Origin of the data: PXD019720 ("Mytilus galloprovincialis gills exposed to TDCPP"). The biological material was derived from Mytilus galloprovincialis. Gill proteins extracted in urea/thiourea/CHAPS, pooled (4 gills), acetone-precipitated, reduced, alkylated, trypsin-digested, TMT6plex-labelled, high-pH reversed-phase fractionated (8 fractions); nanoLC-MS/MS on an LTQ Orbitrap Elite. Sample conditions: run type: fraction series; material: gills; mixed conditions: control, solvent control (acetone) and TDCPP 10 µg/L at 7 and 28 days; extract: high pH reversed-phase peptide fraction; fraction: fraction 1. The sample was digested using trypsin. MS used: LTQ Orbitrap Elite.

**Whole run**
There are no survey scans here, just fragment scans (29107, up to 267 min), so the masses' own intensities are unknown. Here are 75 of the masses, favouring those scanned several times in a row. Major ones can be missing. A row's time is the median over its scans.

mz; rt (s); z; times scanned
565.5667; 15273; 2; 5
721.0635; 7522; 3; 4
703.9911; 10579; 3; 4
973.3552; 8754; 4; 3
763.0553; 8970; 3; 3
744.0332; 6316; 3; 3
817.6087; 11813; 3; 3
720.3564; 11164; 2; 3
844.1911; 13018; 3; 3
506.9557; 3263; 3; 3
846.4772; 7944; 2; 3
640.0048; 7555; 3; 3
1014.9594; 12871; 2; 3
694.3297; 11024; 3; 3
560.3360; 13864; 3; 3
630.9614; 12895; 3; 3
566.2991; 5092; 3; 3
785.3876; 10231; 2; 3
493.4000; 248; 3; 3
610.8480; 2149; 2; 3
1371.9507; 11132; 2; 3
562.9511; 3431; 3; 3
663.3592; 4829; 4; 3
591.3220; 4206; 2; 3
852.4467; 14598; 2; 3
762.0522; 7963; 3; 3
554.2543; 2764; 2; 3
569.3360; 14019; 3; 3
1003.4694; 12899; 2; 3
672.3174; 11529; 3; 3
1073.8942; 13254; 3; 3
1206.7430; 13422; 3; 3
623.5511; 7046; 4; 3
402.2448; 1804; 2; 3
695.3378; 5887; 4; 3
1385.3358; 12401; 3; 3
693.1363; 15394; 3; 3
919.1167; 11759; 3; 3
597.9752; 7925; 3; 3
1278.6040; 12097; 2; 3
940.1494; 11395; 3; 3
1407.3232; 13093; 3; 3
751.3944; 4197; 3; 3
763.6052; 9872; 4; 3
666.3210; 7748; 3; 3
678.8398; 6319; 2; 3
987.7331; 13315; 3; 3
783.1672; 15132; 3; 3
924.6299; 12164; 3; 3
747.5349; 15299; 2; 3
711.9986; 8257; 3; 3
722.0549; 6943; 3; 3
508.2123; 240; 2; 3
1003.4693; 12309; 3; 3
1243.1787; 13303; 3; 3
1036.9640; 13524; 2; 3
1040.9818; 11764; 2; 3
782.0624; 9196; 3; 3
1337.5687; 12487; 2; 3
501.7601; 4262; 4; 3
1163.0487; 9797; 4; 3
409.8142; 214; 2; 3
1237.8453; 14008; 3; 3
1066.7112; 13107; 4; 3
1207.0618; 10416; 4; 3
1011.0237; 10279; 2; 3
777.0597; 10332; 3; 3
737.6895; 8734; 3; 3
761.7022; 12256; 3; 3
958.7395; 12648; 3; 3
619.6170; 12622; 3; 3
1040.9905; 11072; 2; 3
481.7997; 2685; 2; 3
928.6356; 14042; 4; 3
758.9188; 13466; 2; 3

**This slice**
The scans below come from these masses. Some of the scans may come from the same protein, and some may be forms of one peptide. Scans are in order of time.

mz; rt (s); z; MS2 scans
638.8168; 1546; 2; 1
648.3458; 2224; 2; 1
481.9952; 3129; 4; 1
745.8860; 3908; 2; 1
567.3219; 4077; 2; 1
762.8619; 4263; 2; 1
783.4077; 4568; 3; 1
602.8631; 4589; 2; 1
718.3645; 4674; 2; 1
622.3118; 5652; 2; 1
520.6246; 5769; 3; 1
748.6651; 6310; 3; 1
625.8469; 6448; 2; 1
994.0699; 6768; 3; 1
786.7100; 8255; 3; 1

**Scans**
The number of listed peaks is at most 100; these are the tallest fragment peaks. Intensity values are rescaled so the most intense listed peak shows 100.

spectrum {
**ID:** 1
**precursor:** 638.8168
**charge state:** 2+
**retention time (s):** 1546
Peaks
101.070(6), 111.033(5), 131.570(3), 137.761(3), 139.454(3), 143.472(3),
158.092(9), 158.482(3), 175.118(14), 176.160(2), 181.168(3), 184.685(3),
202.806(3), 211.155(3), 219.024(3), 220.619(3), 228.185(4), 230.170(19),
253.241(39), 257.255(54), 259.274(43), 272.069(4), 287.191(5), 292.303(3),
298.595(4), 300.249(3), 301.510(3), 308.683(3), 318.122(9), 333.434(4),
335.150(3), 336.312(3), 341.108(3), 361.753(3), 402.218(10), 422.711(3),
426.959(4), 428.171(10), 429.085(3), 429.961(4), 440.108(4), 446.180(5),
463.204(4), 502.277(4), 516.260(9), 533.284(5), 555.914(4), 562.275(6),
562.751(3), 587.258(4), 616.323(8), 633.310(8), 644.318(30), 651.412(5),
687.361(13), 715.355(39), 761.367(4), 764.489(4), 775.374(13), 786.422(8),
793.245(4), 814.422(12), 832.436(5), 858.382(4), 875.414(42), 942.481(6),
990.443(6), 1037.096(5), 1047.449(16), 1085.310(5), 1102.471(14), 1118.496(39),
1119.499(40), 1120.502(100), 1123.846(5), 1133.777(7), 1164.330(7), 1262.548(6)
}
Possible sequences: {"(+229.16)-GDNQAVQC(+57.02)R": "near certain"}
From: L-2-hydroxyglutarate dehydrogenase, mitochondrial (MGAL_10B056556, A0A8B6CIF1)
Fragment assignments: 175.118 is y1; 335.150 is y2; 463.204 is y3; 562.275 is y4; 633.310 is y5; 761.367 is y6; 875.414 is y7; 990.443 is y8; 287.191 is b1; 402.218 is b2; 516.260 is b3; 644.318 is b4; 715.355 is b5; 814.422 is b6; 942.481 is b7; 158.092 is y1-17; 318.122 is y2-17; 446.180 is y3-17; 858.382 is y7-17; 616.323 is a4; 687.361 is a5; 101.070 is imm. Q; 230.170 is cleaved tag

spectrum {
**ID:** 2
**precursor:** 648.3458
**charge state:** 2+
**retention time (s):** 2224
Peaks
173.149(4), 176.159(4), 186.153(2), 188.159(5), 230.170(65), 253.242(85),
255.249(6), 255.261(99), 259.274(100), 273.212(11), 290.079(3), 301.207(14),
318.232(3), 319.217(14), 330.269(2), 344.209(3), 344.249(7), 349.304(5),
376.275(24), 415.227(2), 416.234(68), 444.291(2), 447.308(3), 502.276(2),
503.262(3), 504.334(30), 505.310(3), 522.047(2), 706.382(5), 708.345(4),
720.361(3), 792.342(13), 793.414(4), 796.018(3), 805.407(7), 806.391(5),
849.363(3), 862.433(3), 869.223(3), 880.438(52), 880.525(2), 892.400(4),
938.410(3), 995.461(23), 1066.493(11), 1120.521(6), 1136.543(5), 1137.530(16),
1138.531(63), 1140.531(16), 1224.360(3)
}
Possible sequences: {"(+229.16)-AN(+0.98)SSSDGAK(+229.16)": "near certain"}
From: Cortactin (MGAL_10B060792, A0A8B6BP95)
Fragment assignments: 376.275 is y1; 447.308 is y2; 504.334 is y3; 706.382 is y5; 793.414 is y6; 880.438 is y7; 995.461 is y8; 301.207 is b1; 416.234 is b2; 503.262 is b3; 792.342 is b6; 849.363 is b7; 862.433 is y7-18; 273.212 is a1; 230.170 is cleaved tag

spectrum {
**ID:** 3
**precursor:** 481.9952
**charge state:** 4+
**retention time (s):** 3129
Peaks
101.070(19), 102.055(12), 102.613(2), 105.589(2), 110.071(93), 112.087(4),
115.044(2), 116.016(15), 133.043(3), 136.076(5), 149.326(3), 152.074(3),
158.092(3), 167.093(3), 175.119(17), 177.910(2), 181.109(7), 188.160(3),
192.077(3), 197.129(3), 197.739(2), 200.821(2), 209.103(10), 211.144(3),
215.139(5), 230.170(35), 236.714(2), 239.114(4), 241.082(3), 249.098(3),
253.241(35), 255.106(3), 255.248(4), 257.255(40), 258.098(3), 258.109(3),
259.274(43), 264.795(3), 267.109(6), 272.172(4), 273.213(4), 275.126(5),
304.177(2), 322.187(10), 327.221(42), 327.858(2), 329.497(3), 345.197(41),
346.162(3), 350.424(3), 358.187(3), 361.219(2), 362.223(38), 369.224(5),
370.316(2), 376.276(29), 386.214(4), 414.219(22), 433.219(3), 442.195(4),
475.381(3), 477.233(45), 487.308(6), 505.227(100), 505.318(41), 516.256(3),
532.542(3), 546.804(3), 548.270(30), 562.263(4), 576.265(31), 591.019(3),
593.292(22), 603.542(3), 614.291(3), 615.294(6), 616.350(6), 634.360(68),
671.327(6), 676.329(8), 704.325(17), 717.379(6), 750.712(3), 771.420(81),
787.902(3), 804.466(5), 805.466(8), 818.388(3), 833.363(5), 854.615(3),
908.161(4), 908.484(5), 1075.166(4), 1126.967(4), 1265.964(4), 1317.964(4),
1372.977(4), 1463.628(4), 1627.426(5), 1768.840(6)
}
Possible sequences: {"(+229.16)-DC(+57.02)AQELAHHEEK(+229.16)": "near certain"}
From: Golgin subfamily B member 1 (MGAL_10B045670, A0A8B6HSS0)
Fragment assignments: 376.276 is y1; 505.318 is y2; 634.360 is y3; 771.420 is y4; 386.214 is y4^2; 908.484 is y5; 546.804 is y7^2; 345.197 is b1; 505.227 is b2; 576.265 is b3; 704.325 is b4; 833.363 is b5; 487.308 is y2-18; 616.350 is y3-18; 477.233 is a2; 548.270 is a3; 676.329 is a4; 181.109 is internal AH-28; 209.103 is internal AH; 239.114 is internal HE-28; 249.098 is internal HE-18; 258.109 is internal QE; 267.109 is internal HE; 275.126 is internal HH; 322.187 is internal LAH; 346.162 is internal AHH; 101.070 is imm. Q; 102.055 is imm. E; 110.071 is imm. H; 133.043 is imm. C(cam); 230.170 is cleaved tag

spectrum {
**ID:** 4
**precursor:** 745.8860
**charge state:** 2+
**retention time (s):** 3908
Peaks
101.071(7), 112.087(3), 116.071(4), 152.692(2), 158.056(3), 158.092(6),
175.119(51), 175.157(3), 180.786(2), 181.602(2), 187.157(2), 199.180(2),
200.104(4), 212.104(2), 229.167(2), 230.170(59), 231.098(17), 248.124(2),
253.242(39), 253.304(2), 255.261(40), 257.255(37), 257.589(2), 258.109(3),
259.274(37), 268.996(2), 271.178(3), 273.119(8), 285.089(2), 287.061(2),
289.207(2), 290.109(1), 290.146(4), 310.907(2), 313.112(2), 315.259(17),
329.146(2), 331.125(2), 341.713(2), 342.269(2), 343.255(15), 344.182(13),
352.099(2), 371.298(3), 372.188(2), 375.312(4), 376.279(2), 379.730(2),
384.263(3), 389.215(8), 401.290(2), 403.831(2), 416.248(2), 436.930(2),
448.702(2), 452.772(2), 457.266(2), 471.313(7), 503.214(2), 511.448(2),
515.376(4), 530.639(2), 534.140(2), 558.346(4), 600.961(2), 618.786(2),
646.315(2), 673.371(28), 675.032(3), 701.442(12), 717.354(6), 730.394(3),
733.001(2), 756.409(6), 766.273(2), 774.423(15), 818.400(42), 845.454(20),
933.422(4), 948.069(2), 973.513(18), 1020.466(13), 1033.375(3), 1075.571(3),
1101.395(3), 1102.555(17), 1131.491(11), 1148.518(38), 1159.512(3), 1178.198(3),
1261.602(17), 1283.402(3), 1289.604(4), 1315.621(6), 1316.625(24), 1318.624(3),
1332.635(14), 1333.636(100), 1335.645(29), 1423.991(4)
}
Possible sequences: {"(+229.16)-IQSDTAQEVDR": "near certain"}
From: Golgin subfamily B member 1 (MGAL_10B045670, A0A8B6HSS0)
Fragment assignments: 175.119 is y1; 290.146 is y2; 389.215 is y3; 646.315 is y5; 717.354 is y6; 818.400 is y7; 933.422 is y8; 1020.466 is y9; 1148.518 is y10; 343.255 is b1; 471.313 is b2; 558.346 is b3; 673.371 is b4; 774.423 is b5; 845.454 is b6; 973.513 is b7; 1102.555 is b8; 158.092 is y1-17; 273.119 is y2-17; 372.188 is y3-17; 1131.491 is y10-17; 756.409 is b5-18; 315.259 is a1; 313.112 is internal QSD-18; 329.146 is internal AQE; 331.125 is internal QSD; 101.071 is imm. Q; 112.087 is imm. R-17; 230.170 is cleaved tag

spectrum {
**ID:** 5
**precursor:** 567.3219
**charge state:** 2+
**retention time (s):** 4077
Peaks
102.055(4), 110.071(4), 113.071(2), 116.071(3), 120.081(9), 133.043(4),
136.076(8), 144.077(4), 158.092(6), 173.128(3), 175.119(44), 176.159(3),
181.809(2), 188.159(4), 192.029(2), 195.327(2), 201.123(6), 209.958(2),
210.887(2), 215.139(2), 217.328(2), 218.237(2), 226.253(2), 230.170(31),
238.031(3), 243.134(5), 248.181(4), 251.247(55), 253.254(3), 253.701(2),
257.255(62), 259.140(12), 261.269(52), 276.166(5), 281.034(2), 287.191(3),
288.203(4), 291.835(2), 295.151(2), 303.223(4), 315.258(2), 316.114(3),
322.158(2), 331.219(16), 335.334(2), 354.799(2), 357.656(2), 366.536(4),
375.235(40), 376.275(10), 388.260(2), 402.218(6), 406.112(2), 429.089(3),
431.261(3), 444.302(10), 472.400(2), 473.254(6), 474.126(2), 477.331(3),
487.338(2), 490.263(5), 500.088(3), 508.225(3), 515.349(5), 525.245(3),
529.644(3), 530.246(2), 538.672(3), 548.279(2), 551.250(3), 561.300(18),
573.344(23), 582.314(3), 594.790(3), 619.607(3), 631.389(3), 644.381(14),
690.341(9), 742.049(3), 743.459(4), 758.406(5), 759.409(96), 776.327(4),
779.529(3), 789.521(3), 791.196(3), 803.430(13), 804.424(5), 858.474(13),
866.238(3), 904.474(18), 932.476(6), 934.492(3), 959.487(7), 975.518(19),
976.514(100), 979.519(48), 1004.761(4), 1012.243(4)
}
Possible sequences: {"(+229.16)-TIEADVTR": "near certain"}
From: Protein kinase domain-containing protein (MGAL_10B041998, A0A8B6DNX4)
Fragment assignments: 175.119 is y1; 276.166 is y2; 375.235 is y3; 490.263 is y4; 561.300 is y5; 690.341 is y6; 803.430 is y7; 402.218 is y7^2; 331.219 is b1; 444.302 is b2; 573.344 is b3; 644.381 is b4; 759.409 is b5; 858.474 is b6; 158.092 is y1-17; 259.140 is y2-17; 303.223 is a1; 316.114 is internal EAD; 102.055 is imm. E; 230.170 is cleaved tag

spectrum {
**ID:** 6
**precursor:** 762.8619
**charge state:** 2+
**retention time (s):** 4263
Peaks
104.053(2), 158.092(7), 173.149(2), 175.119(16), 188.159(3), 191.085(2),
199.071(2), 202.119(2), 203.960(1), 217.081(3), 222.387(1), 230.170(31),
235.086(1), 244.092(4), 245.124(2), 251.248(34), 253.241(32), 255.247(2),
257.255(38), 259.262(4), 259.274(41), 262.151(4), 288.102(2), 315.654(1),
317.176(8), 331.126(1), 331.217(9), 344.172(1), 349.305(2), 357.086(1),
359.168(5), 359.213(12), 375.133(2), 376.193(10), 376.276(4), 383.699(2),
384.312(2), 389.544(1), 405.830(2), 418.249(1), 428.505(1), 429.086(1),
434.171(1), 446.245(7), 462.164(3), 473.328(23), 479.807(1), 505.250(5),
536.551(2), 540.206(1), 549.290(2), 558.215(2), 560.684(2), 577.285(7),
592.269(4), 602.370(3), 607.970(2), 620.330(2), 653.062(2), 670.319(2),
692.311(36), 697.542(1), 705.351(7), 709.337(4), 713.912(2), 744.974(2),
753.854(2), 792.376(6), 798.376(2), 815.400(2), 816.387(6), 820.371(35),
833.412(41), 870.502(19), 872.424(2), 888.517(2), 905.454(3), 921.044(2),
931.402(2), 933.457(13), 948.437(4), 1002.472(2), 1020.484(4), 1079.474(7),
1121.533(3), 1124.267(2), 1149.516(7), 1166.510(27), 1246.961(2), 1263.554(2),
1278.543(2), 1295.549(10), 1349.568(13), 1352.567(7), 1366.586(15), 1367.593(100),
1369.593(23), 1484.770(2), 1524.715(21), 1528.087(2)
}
Possible sequences: {"(+229.16)-ESMDQLSENSR": "near certain"}
From: Golgin subfamily B member 1 (MGAL_10B045670, A0A8B6HSS0)
Fragment assignments: 175.119 is y1; 262.151 is y2; 376.193 is y3; 592.269 is y5; 705.351 is y6; 833.412 is y7; 948.437 is y8; 1079.474 is y9; 1166.510 is y10; 359.213 is b1; 446.245 is b2; 577.285 is b3; 692.311 is b4; 820.371 is b5; 933.457 is b6; 1020.484 is b7; 158.092 is y1-17; 245.124 is y2-17; 359.168 is y3-17; 344.172 is y6-18^2; 815.400 is y7-18; 816.387 is y7-17; 931.402 is y8-17; 1002.472 is b7-18; 331.217 is a1; 418.249 is a2; 549.290 is a3; 792.376 is a5; 905.454 is a6; 753.854 is parent-18^2; 1524.715 is parent; 331.126 is internal SEN; 375.133 is internal MDQ; 462.164 is internal SMDQ; 104.053 is imm. M; 230.170 is cleaved tag

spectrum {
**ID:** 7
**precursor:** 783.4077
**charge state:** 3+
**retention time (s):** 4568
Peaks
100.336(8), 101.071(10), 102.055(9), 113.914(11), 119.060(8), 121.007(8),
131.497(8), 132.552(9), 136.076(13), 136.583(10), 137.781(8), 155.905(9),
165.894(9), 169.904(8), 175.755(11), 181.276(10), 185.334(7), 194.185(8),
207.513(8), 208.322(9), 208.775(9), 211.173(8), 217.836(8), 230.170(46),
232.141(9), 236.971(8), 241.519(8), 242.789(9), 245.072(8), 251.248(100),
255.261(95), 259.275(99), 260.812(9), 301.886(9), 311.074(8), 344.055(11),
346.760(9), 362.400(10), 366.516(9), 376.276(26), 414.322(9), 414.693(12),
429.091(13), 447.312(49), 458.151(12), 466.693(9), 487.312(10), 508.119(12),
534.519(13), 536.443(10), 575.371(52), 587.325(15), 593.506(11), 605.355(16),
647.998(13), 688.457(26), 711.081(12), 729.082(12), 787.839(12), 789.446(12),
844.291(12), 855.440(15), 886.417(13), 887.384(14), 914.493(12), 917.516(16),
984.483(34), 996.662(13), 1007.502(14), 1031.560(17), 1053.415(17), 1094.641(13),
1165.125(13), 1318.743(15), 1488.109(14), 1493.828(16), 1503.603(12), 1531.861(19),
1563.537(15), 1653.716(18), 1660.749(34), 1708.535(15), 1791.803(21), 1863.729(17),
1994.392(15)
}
Possible sequences: {"(+229.16)-ELDREETSQGGNDLQAK(+229.16)": "very likely"}
From: Cadherin domain-containing protein (MGAL_10B071601, A0A8B6GW69)
Fragment assignments: 376.276 is y1; 447.312 is y2; 575.371 is y3; 688.457 is y4; 917.516 is y6; 1031.560 is y8; 587.325 is b3; 1660.749 is b13; 855.440 is b5-17; 984.483 is b6-17; 101.071 is imm. Q; 102.055 is imm. E; 230.170 is cleaved tag

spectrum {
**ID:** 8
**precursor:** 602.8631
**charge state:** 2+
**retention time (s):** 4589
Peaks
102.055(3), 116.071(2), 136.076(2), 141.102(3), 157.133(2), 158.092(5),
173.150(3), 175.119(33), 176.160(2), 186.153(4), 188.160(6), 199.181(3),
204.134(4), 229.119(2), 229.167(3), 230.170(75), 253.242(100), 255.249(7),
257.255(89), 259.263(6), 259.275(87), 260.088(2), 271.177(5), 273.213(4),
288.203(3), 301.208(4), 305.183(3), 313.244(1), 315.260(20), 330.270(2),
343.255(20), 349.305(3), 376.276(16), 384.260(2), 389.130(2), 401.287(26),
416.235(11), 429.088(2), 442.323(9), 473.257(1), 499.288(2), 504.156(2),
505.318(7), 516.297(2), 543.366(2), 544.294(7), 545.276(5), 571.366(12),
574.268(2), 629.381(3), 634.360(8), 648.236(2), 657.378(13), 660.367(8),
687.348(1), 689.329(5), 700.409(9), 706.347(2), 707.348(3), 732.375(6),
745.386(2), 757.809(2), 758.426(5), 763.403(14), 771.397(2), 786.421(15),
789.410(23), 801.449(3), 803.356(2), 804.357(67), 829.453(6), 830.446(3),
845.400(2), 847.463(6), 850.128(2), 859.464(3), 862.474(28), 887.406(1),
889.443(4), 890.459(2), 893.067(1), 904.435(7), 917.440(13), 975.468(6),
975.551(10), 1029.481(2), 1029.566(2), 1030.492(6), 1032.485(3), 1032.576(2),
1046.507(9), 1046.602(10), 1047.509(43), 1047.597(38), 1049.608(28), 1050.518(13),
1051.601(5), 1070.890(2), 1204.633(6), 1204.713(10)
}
Possible sequences: no peptide assigned

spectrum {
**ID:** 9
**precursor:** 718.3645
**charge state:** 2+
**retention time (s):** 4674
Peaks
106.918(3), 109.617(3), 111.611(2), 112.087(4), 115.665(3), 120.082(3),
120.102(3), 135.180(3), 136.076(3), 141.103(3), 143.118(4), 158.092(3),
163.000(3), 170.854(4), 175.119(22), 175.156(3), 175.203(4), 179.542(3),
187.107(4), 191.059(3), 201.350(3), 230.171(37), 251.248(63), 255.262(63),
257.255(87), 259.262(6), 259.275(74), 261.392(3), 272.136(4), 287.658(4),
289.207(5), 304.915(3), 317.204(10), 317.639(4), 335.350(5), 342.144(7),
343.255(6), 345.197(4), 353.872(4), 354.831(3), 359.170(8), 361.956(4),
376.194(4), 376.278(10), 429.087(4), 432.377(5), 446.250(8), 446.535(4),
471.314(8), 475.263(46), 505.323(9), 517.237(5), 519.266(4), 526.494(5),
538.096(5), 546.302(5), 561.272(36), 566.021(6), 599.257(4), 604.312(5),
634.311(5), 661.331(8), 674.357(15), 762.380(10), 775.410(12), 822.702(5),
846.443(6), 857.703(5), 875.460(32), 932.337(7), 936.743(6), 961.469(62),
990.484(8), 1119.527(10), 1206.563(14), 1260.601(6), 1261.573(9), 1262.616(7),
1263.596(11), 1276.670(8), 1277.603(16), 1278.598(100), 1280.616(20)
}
Possible sequences: {"(+229.16)-SEDLTADVSNR": "near certain"}
From: Golgin subfamily B member 1 (MGAL_10B045670, A0A8B6HSS0)
Fragment assignments: 175.119 is y1; 376.194 is y3; 475.263 is y4; 661.331 is y6; 762.380 is y7; 875.460 is y8; 990.484 is y9; 1119.527 is y10; 317.204 is b1; 446.250 is b2; 561.272 is b3; 674.357 is b4; 775.410 is b5; 846.443 is b6; 961.469 is b7; 158.092 is y1-17; 272.136 is y2-17; 359.170 is y3-17; 289.207 is a1; 112.087 is imm. R-17; 230.171 is cleaved tag

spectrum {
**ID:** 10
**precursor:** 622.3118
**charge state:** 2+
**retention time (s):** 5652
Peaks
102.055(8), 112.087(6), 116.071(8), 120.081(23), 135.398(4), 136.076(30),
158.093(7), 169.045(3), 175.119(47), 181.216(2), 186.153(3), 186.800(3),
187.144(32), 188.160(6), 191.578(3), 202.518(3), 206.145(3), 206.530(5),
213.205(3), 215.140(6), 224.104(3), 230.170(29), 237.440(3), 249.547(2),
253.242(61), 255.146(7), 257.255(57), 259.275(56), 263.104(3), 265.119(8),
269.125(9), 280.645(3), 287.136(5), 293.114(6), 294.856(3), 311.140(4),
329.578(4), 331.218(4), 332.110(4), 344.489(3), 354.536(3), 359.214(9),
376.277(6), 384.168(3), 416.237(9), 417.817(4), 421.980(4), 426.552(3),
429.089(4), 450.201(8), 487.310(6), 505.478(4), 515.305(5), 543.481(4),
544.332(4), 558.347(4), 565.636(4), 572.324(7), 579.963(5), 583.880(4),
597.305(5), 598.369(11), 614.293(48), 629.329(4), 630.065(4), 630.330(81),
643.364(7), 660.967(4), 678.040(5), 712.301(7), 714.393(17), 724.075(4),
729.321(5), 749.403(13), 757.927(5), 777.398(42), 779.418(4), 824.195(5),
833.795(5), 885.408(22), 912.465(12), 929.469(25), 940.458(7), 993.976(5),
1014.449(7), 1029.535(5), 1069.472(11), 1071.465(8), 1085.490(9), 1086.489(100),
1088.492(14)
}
Possible sequences: {"(+229.16)-EGVDFYER": "near certain"}
From: Apple domain-containing protein (MGAL_10B049696, A0A8B6CCQ6)
Fragment assignments: 175.119 is y1; 614.293 is y4; 729.321 is y5; 885.408 is y7; 359.214 is b1; 416.237 is b2; 515.305 is b3; 630.330 is b4; 777.398 is b5; 940.458 is b6; 158.093 is y1-17; 287.136 is y2-17; 450.201 is y3-17; 712.301 is y5-17; 331.218 is a1; 487.310 is a3; 749.403 is a5; 912.465 is a6; 102.055 is imm. E; 112.087 is imm. R-17; 120.081 is imm. F; 136.076 is imm. Y; 230.170 is cleaved tag

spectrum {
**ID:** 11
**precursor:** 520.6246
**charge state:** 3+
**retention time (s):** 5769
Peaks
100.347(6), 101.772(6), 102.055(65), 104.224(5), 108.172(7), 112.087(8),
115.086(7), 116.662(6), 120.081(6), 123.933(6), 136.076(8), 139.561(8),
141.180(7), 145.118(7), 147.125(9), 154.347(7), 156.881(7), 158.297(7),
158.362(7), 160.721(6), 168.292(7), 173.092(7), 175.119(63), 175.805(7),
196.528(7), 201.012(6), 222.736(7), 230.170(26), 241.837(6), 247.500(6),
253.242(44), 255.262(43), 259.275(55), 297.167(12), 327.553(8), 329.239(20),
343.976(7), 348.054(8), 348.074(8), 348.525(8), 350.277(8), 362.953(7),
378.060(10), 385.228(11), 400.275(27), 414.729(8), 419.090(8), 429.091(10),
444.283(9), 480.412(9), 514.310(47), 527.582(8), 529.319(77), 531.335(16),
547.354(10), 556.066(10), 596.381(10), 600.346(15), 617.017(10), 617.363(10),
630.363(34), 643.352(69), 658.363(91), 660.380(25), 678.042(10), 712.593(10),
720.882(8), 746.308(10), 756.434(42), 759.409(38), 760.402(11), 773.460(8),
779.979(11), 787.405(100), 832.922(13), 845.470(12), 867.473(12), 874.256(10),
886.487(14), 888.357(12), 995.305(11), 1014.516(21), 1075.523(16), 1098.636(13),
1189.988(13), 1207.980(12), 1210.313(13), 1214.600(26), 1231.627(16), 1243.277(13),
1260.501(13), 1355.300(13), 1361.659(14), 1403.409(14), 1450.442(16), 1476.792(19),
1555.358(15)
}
Possible sequences: {"(+229.16)-VAEEEIESLRR": "near certain"}
From: Golgin subfamily B member 1 (MGAL_10B045670, A0A8B6HSS0)
Fragment assignments: 175.119 is y1; 531.335 is y4; 660.380 is y5; 773.460 is y6; 1231.627 is y10; 329.239 is b1; 400.275 is b2; 529.319 is b3; 658.363 is b4; 787.405 is b5; 514.310 is y4-17; 643.352 is y5-17; 756.434 is y6-17; 1014.516 is y8-17; 1214.600 is y10-17; 630.363 is a4; 759.409 is a5; 102.055 is imm. E; 112.087 is imm. R-17; 230.170 is cleaved tag

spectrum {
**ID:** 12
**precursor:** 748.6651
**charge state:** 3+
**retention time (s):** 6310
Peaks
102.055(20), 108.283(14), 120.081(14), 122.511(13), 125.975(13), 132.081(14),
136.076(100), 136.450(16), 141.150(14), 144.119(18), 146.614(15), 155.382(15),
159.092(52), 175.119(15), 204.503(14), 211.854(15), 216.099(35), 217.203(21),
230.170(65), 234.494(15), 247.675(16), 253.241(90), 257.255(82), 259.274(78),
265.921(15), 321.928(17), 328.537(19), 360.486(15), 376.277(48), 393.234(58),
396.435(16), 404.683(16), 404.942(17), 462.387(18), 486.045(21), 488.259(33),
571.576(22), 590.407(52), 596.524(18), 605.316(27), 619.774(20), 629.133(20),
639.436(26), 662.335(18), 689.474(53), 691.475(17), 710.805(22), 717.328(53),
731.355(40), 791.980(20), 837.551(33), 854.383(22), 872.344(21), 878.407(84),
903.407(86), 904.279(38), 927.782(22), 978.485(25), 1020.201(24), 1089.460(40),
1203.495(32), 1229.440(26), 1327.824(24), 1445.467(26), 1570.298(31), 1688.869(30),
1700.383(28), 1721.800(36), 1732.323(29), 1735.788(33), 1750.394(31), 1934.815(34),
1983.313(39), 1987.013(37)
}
Possible sequences: {"(+229.16)-YPDGSEYNGEWNDQGQR": "near certain"}
From: MORN repeat-containing protein 4 (MGAL_10B035086, A0A8B6GRF6)
Fragment assignments: 175.119 is y1; 488.259 is y4; 717.328 is y6; 903.407 is y7; 1089.460 is y9; 393.234 is b1; 605.316 is b3; 662.335 is b4; 878.407 is b6; 731.355 is b5-18; 102.055 is imm. E; 136.076 is imm. Y; 159.092 is imm. W; 230.170 is cleaved tag

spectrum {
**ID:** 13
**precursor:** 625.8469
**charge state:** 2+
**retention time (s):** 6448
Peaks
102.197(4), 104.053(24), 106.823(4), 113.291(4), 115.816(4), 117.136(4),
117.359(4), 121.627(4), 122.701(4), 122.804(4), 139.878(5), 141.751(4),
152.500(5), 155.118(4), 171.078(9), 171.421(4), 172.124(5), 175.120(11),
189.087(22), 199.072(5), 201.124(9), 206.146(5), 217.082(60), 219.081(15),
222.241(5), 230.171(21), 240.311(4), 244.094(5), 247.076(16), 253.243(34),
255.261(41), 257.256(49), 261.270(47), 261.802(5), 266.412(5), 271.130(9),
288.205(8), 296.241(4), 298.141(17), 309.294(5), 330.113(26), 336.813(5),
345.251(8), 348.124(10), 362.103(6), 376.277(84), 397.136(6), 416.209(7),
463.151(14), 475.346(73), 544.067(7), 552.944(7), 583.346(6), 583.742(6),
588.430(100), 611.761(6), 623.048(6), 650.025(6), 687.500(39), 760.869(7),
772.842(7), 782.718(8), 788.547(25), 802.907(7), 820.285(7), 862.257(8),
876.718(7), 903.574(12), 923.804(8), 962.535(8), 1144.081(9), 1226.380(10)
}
Possible sequences: {"TDMDTVLVK(+229.16)": "near certain"}
From: T-complex protein 1 subunit zeta (MGAL_10B007667, A0A8B6F9J1)
Fragment assignments: 376.277 is y1; 475.346 is y2; 588.430 is y3; 687.500 is y4; 788.547 is y5; 903.574 is y6; 217.082 is b2; 348.124 is b3; 463.151 is b4; 199.072 is b2-18; 330.113 is b3-18; 189.087 is a2; 201.124 is internal TV; 219.081 is internal DM-28; 247.076 is internal DM; 362.103 is internal DMD; 104.053 is imm. M; 230.171 is cleaved tag

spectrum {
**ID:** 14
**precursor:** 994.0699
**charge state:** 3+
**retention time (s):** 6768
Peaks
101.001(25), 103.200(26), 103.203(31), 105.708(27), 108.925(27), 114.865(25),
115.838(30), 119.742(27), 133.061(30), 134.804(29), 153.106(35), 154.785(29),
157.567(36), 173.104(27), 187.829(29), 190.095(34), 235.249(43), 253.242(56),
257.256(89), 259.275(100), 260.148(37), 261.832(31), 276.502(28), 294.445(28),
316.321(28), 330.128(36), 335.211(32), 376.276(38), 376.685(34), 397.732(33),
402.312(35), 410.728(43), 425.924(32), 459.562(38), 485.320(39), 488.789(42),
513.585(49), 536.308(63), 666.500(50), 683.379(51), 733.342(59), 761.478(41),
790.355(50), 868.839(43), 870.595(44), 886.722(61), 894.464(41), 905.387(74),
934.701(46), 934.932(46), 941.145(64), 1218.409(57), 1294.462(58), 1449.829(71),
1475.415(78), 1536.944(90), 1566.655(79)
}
Possible sequences: {"(+229.16)-DIC(+57.02)DGDNDC(+57.02)ADQSDEDENFC(+57.02)K(+229.16)": "very likely"}
From: Uncharacterized protein (MGAL_10B049184, A0A8B6DH49)
Fragment assignments: 376.276 is y1; 536.308 is y2; 683.379 is y3; 733.342 is b4; 790.355 is b5; 905.387 is b6; 1294.462 is b9; 260.148 is y2-17^2

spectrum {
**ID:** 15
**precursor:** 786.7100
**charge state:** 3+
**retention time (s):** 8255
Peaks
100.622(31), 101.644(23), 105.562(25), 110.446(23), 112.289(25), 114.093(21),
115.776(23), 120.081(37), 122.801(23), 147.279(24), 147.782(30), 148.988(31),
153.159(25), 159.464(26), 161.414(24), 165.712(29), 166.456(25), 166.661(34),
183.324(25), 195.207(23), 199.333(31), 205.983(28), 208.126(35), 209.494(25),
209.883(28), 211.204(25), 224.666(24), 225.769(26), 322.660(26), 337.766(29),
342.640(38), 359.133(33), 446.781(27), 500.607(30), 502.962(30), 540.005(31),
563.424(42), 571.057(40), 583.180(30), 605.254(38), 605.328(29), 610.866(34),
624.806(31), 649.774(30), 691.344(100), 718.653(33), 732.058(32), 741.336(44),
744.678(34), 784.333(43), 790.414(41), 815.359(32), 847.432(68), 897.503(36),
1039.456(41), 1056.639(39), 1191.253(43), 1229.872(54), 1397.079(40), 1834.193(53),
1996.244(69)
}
Possible sequences: {"(+229.16)-TTGSDVGFSVDDDVETESLR": "toss-up"}
From: Solute carrier family 3 (Neutral and basic amino acid transporter), member 1 (MGAL_10B058189, A0A8B6GU17), if the peptide is right
Fragment assignments: 605.328 is y5; 691.344 is b5; 790.414 is b6; 847.432 is b7; 120.081 is imm. F

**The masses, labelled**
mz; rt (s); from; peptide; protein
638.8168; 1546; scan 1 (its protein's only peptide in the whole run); (+229.16)-GDNQAVQC(+57.02)R; L-2-hydroxyglutarate dehydrogenase, mitochondrial (A0A8B6CIF1) (rests on one peptide)
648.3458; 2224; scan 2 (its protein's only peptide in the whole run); (+229.16)-AN(+0.98)SSSDGAK(+229.16); Cortactin (A0A8B6BP95) (rests on one peptide)
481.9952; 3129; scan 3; (+229.16)-DC(+57.02)AQELAHHEEK(+229.16); Golgin subfamily B member 1 (A0A8B6HSS0)
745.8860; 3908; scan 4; (+229.16)-IQSDTAQEVDR; Golgin subfamily B member 1 (A0A8B6HSS0)
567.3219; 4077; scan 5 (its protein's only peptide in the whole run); (+229.16)-TIEADVTR; Protein kinase domain-containing protein (A0A8B6DNX4) (rests on one peptide)
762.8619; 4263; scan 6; (+229.16)-ESMDQLSENSR; Golgin subfamily B member 1 (A0A8B6HSS0)
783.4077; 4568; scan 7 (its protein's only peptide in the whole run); (+229.16)-ELDREETSQGGNDLQAK(+229.16); Cadherin domain-containing protein (A0A8B6GW69) (rests on one peptide)
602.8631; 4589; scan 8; unknown; -
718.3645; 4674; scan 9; (+229.16)-SEDLTADVSNR; Golgin subfamily B member 1 (A0A8B6HSS0)
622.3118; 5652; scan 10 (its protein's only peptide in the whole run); (+229.16)-EGVDFYER; Apple domain-containing protein (A0A8B6CCQ6) (rests on one peptide)
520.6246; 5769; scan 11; (+229.16)-VAEEEIESLRR; Golgin subfamily B member 1 (A0A8B6HSS0)
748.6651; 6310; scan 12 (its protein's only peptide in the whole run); (+229.16)-YPDGSEYNGEWNDQGQR; MORN repeat-containing protein 4 (A0A8B6GRF6) (rests on one peptide)
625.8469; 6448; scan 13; TDMDTVLVK(+229.16); T-complex protein 1 subunit zeta (A0A8B6F9J1)
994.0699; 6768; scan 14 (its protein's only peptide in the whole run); (+229.16)-DIC(+57.02)DGDNDC(+57.02)ADQSDEDENFC(+57.02)K(+229.16); Uncharacterized protein (A0A8B6DH49) (rests on one peptide)
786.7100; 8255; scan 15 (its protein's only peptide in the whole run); (+229.16)-TTGSDVGFSVDDDVETESLR (uncertain); Solute carrier family 3 (Neutral and basic amino acid transporter), member 1 (A0A8B6GU17), if the peptide is right (rests on one peptide)

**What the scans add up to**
- Scans 3, 4, 6, 9 and 11: 5 peptides of Golgin subfamily B member 1 (MGAL_10B045670, A0A8B6HSS0). These scans cover residues 267-277, 462-472, 1207-1217, 1585-1596 and 1865-1875 of its 2281 residues.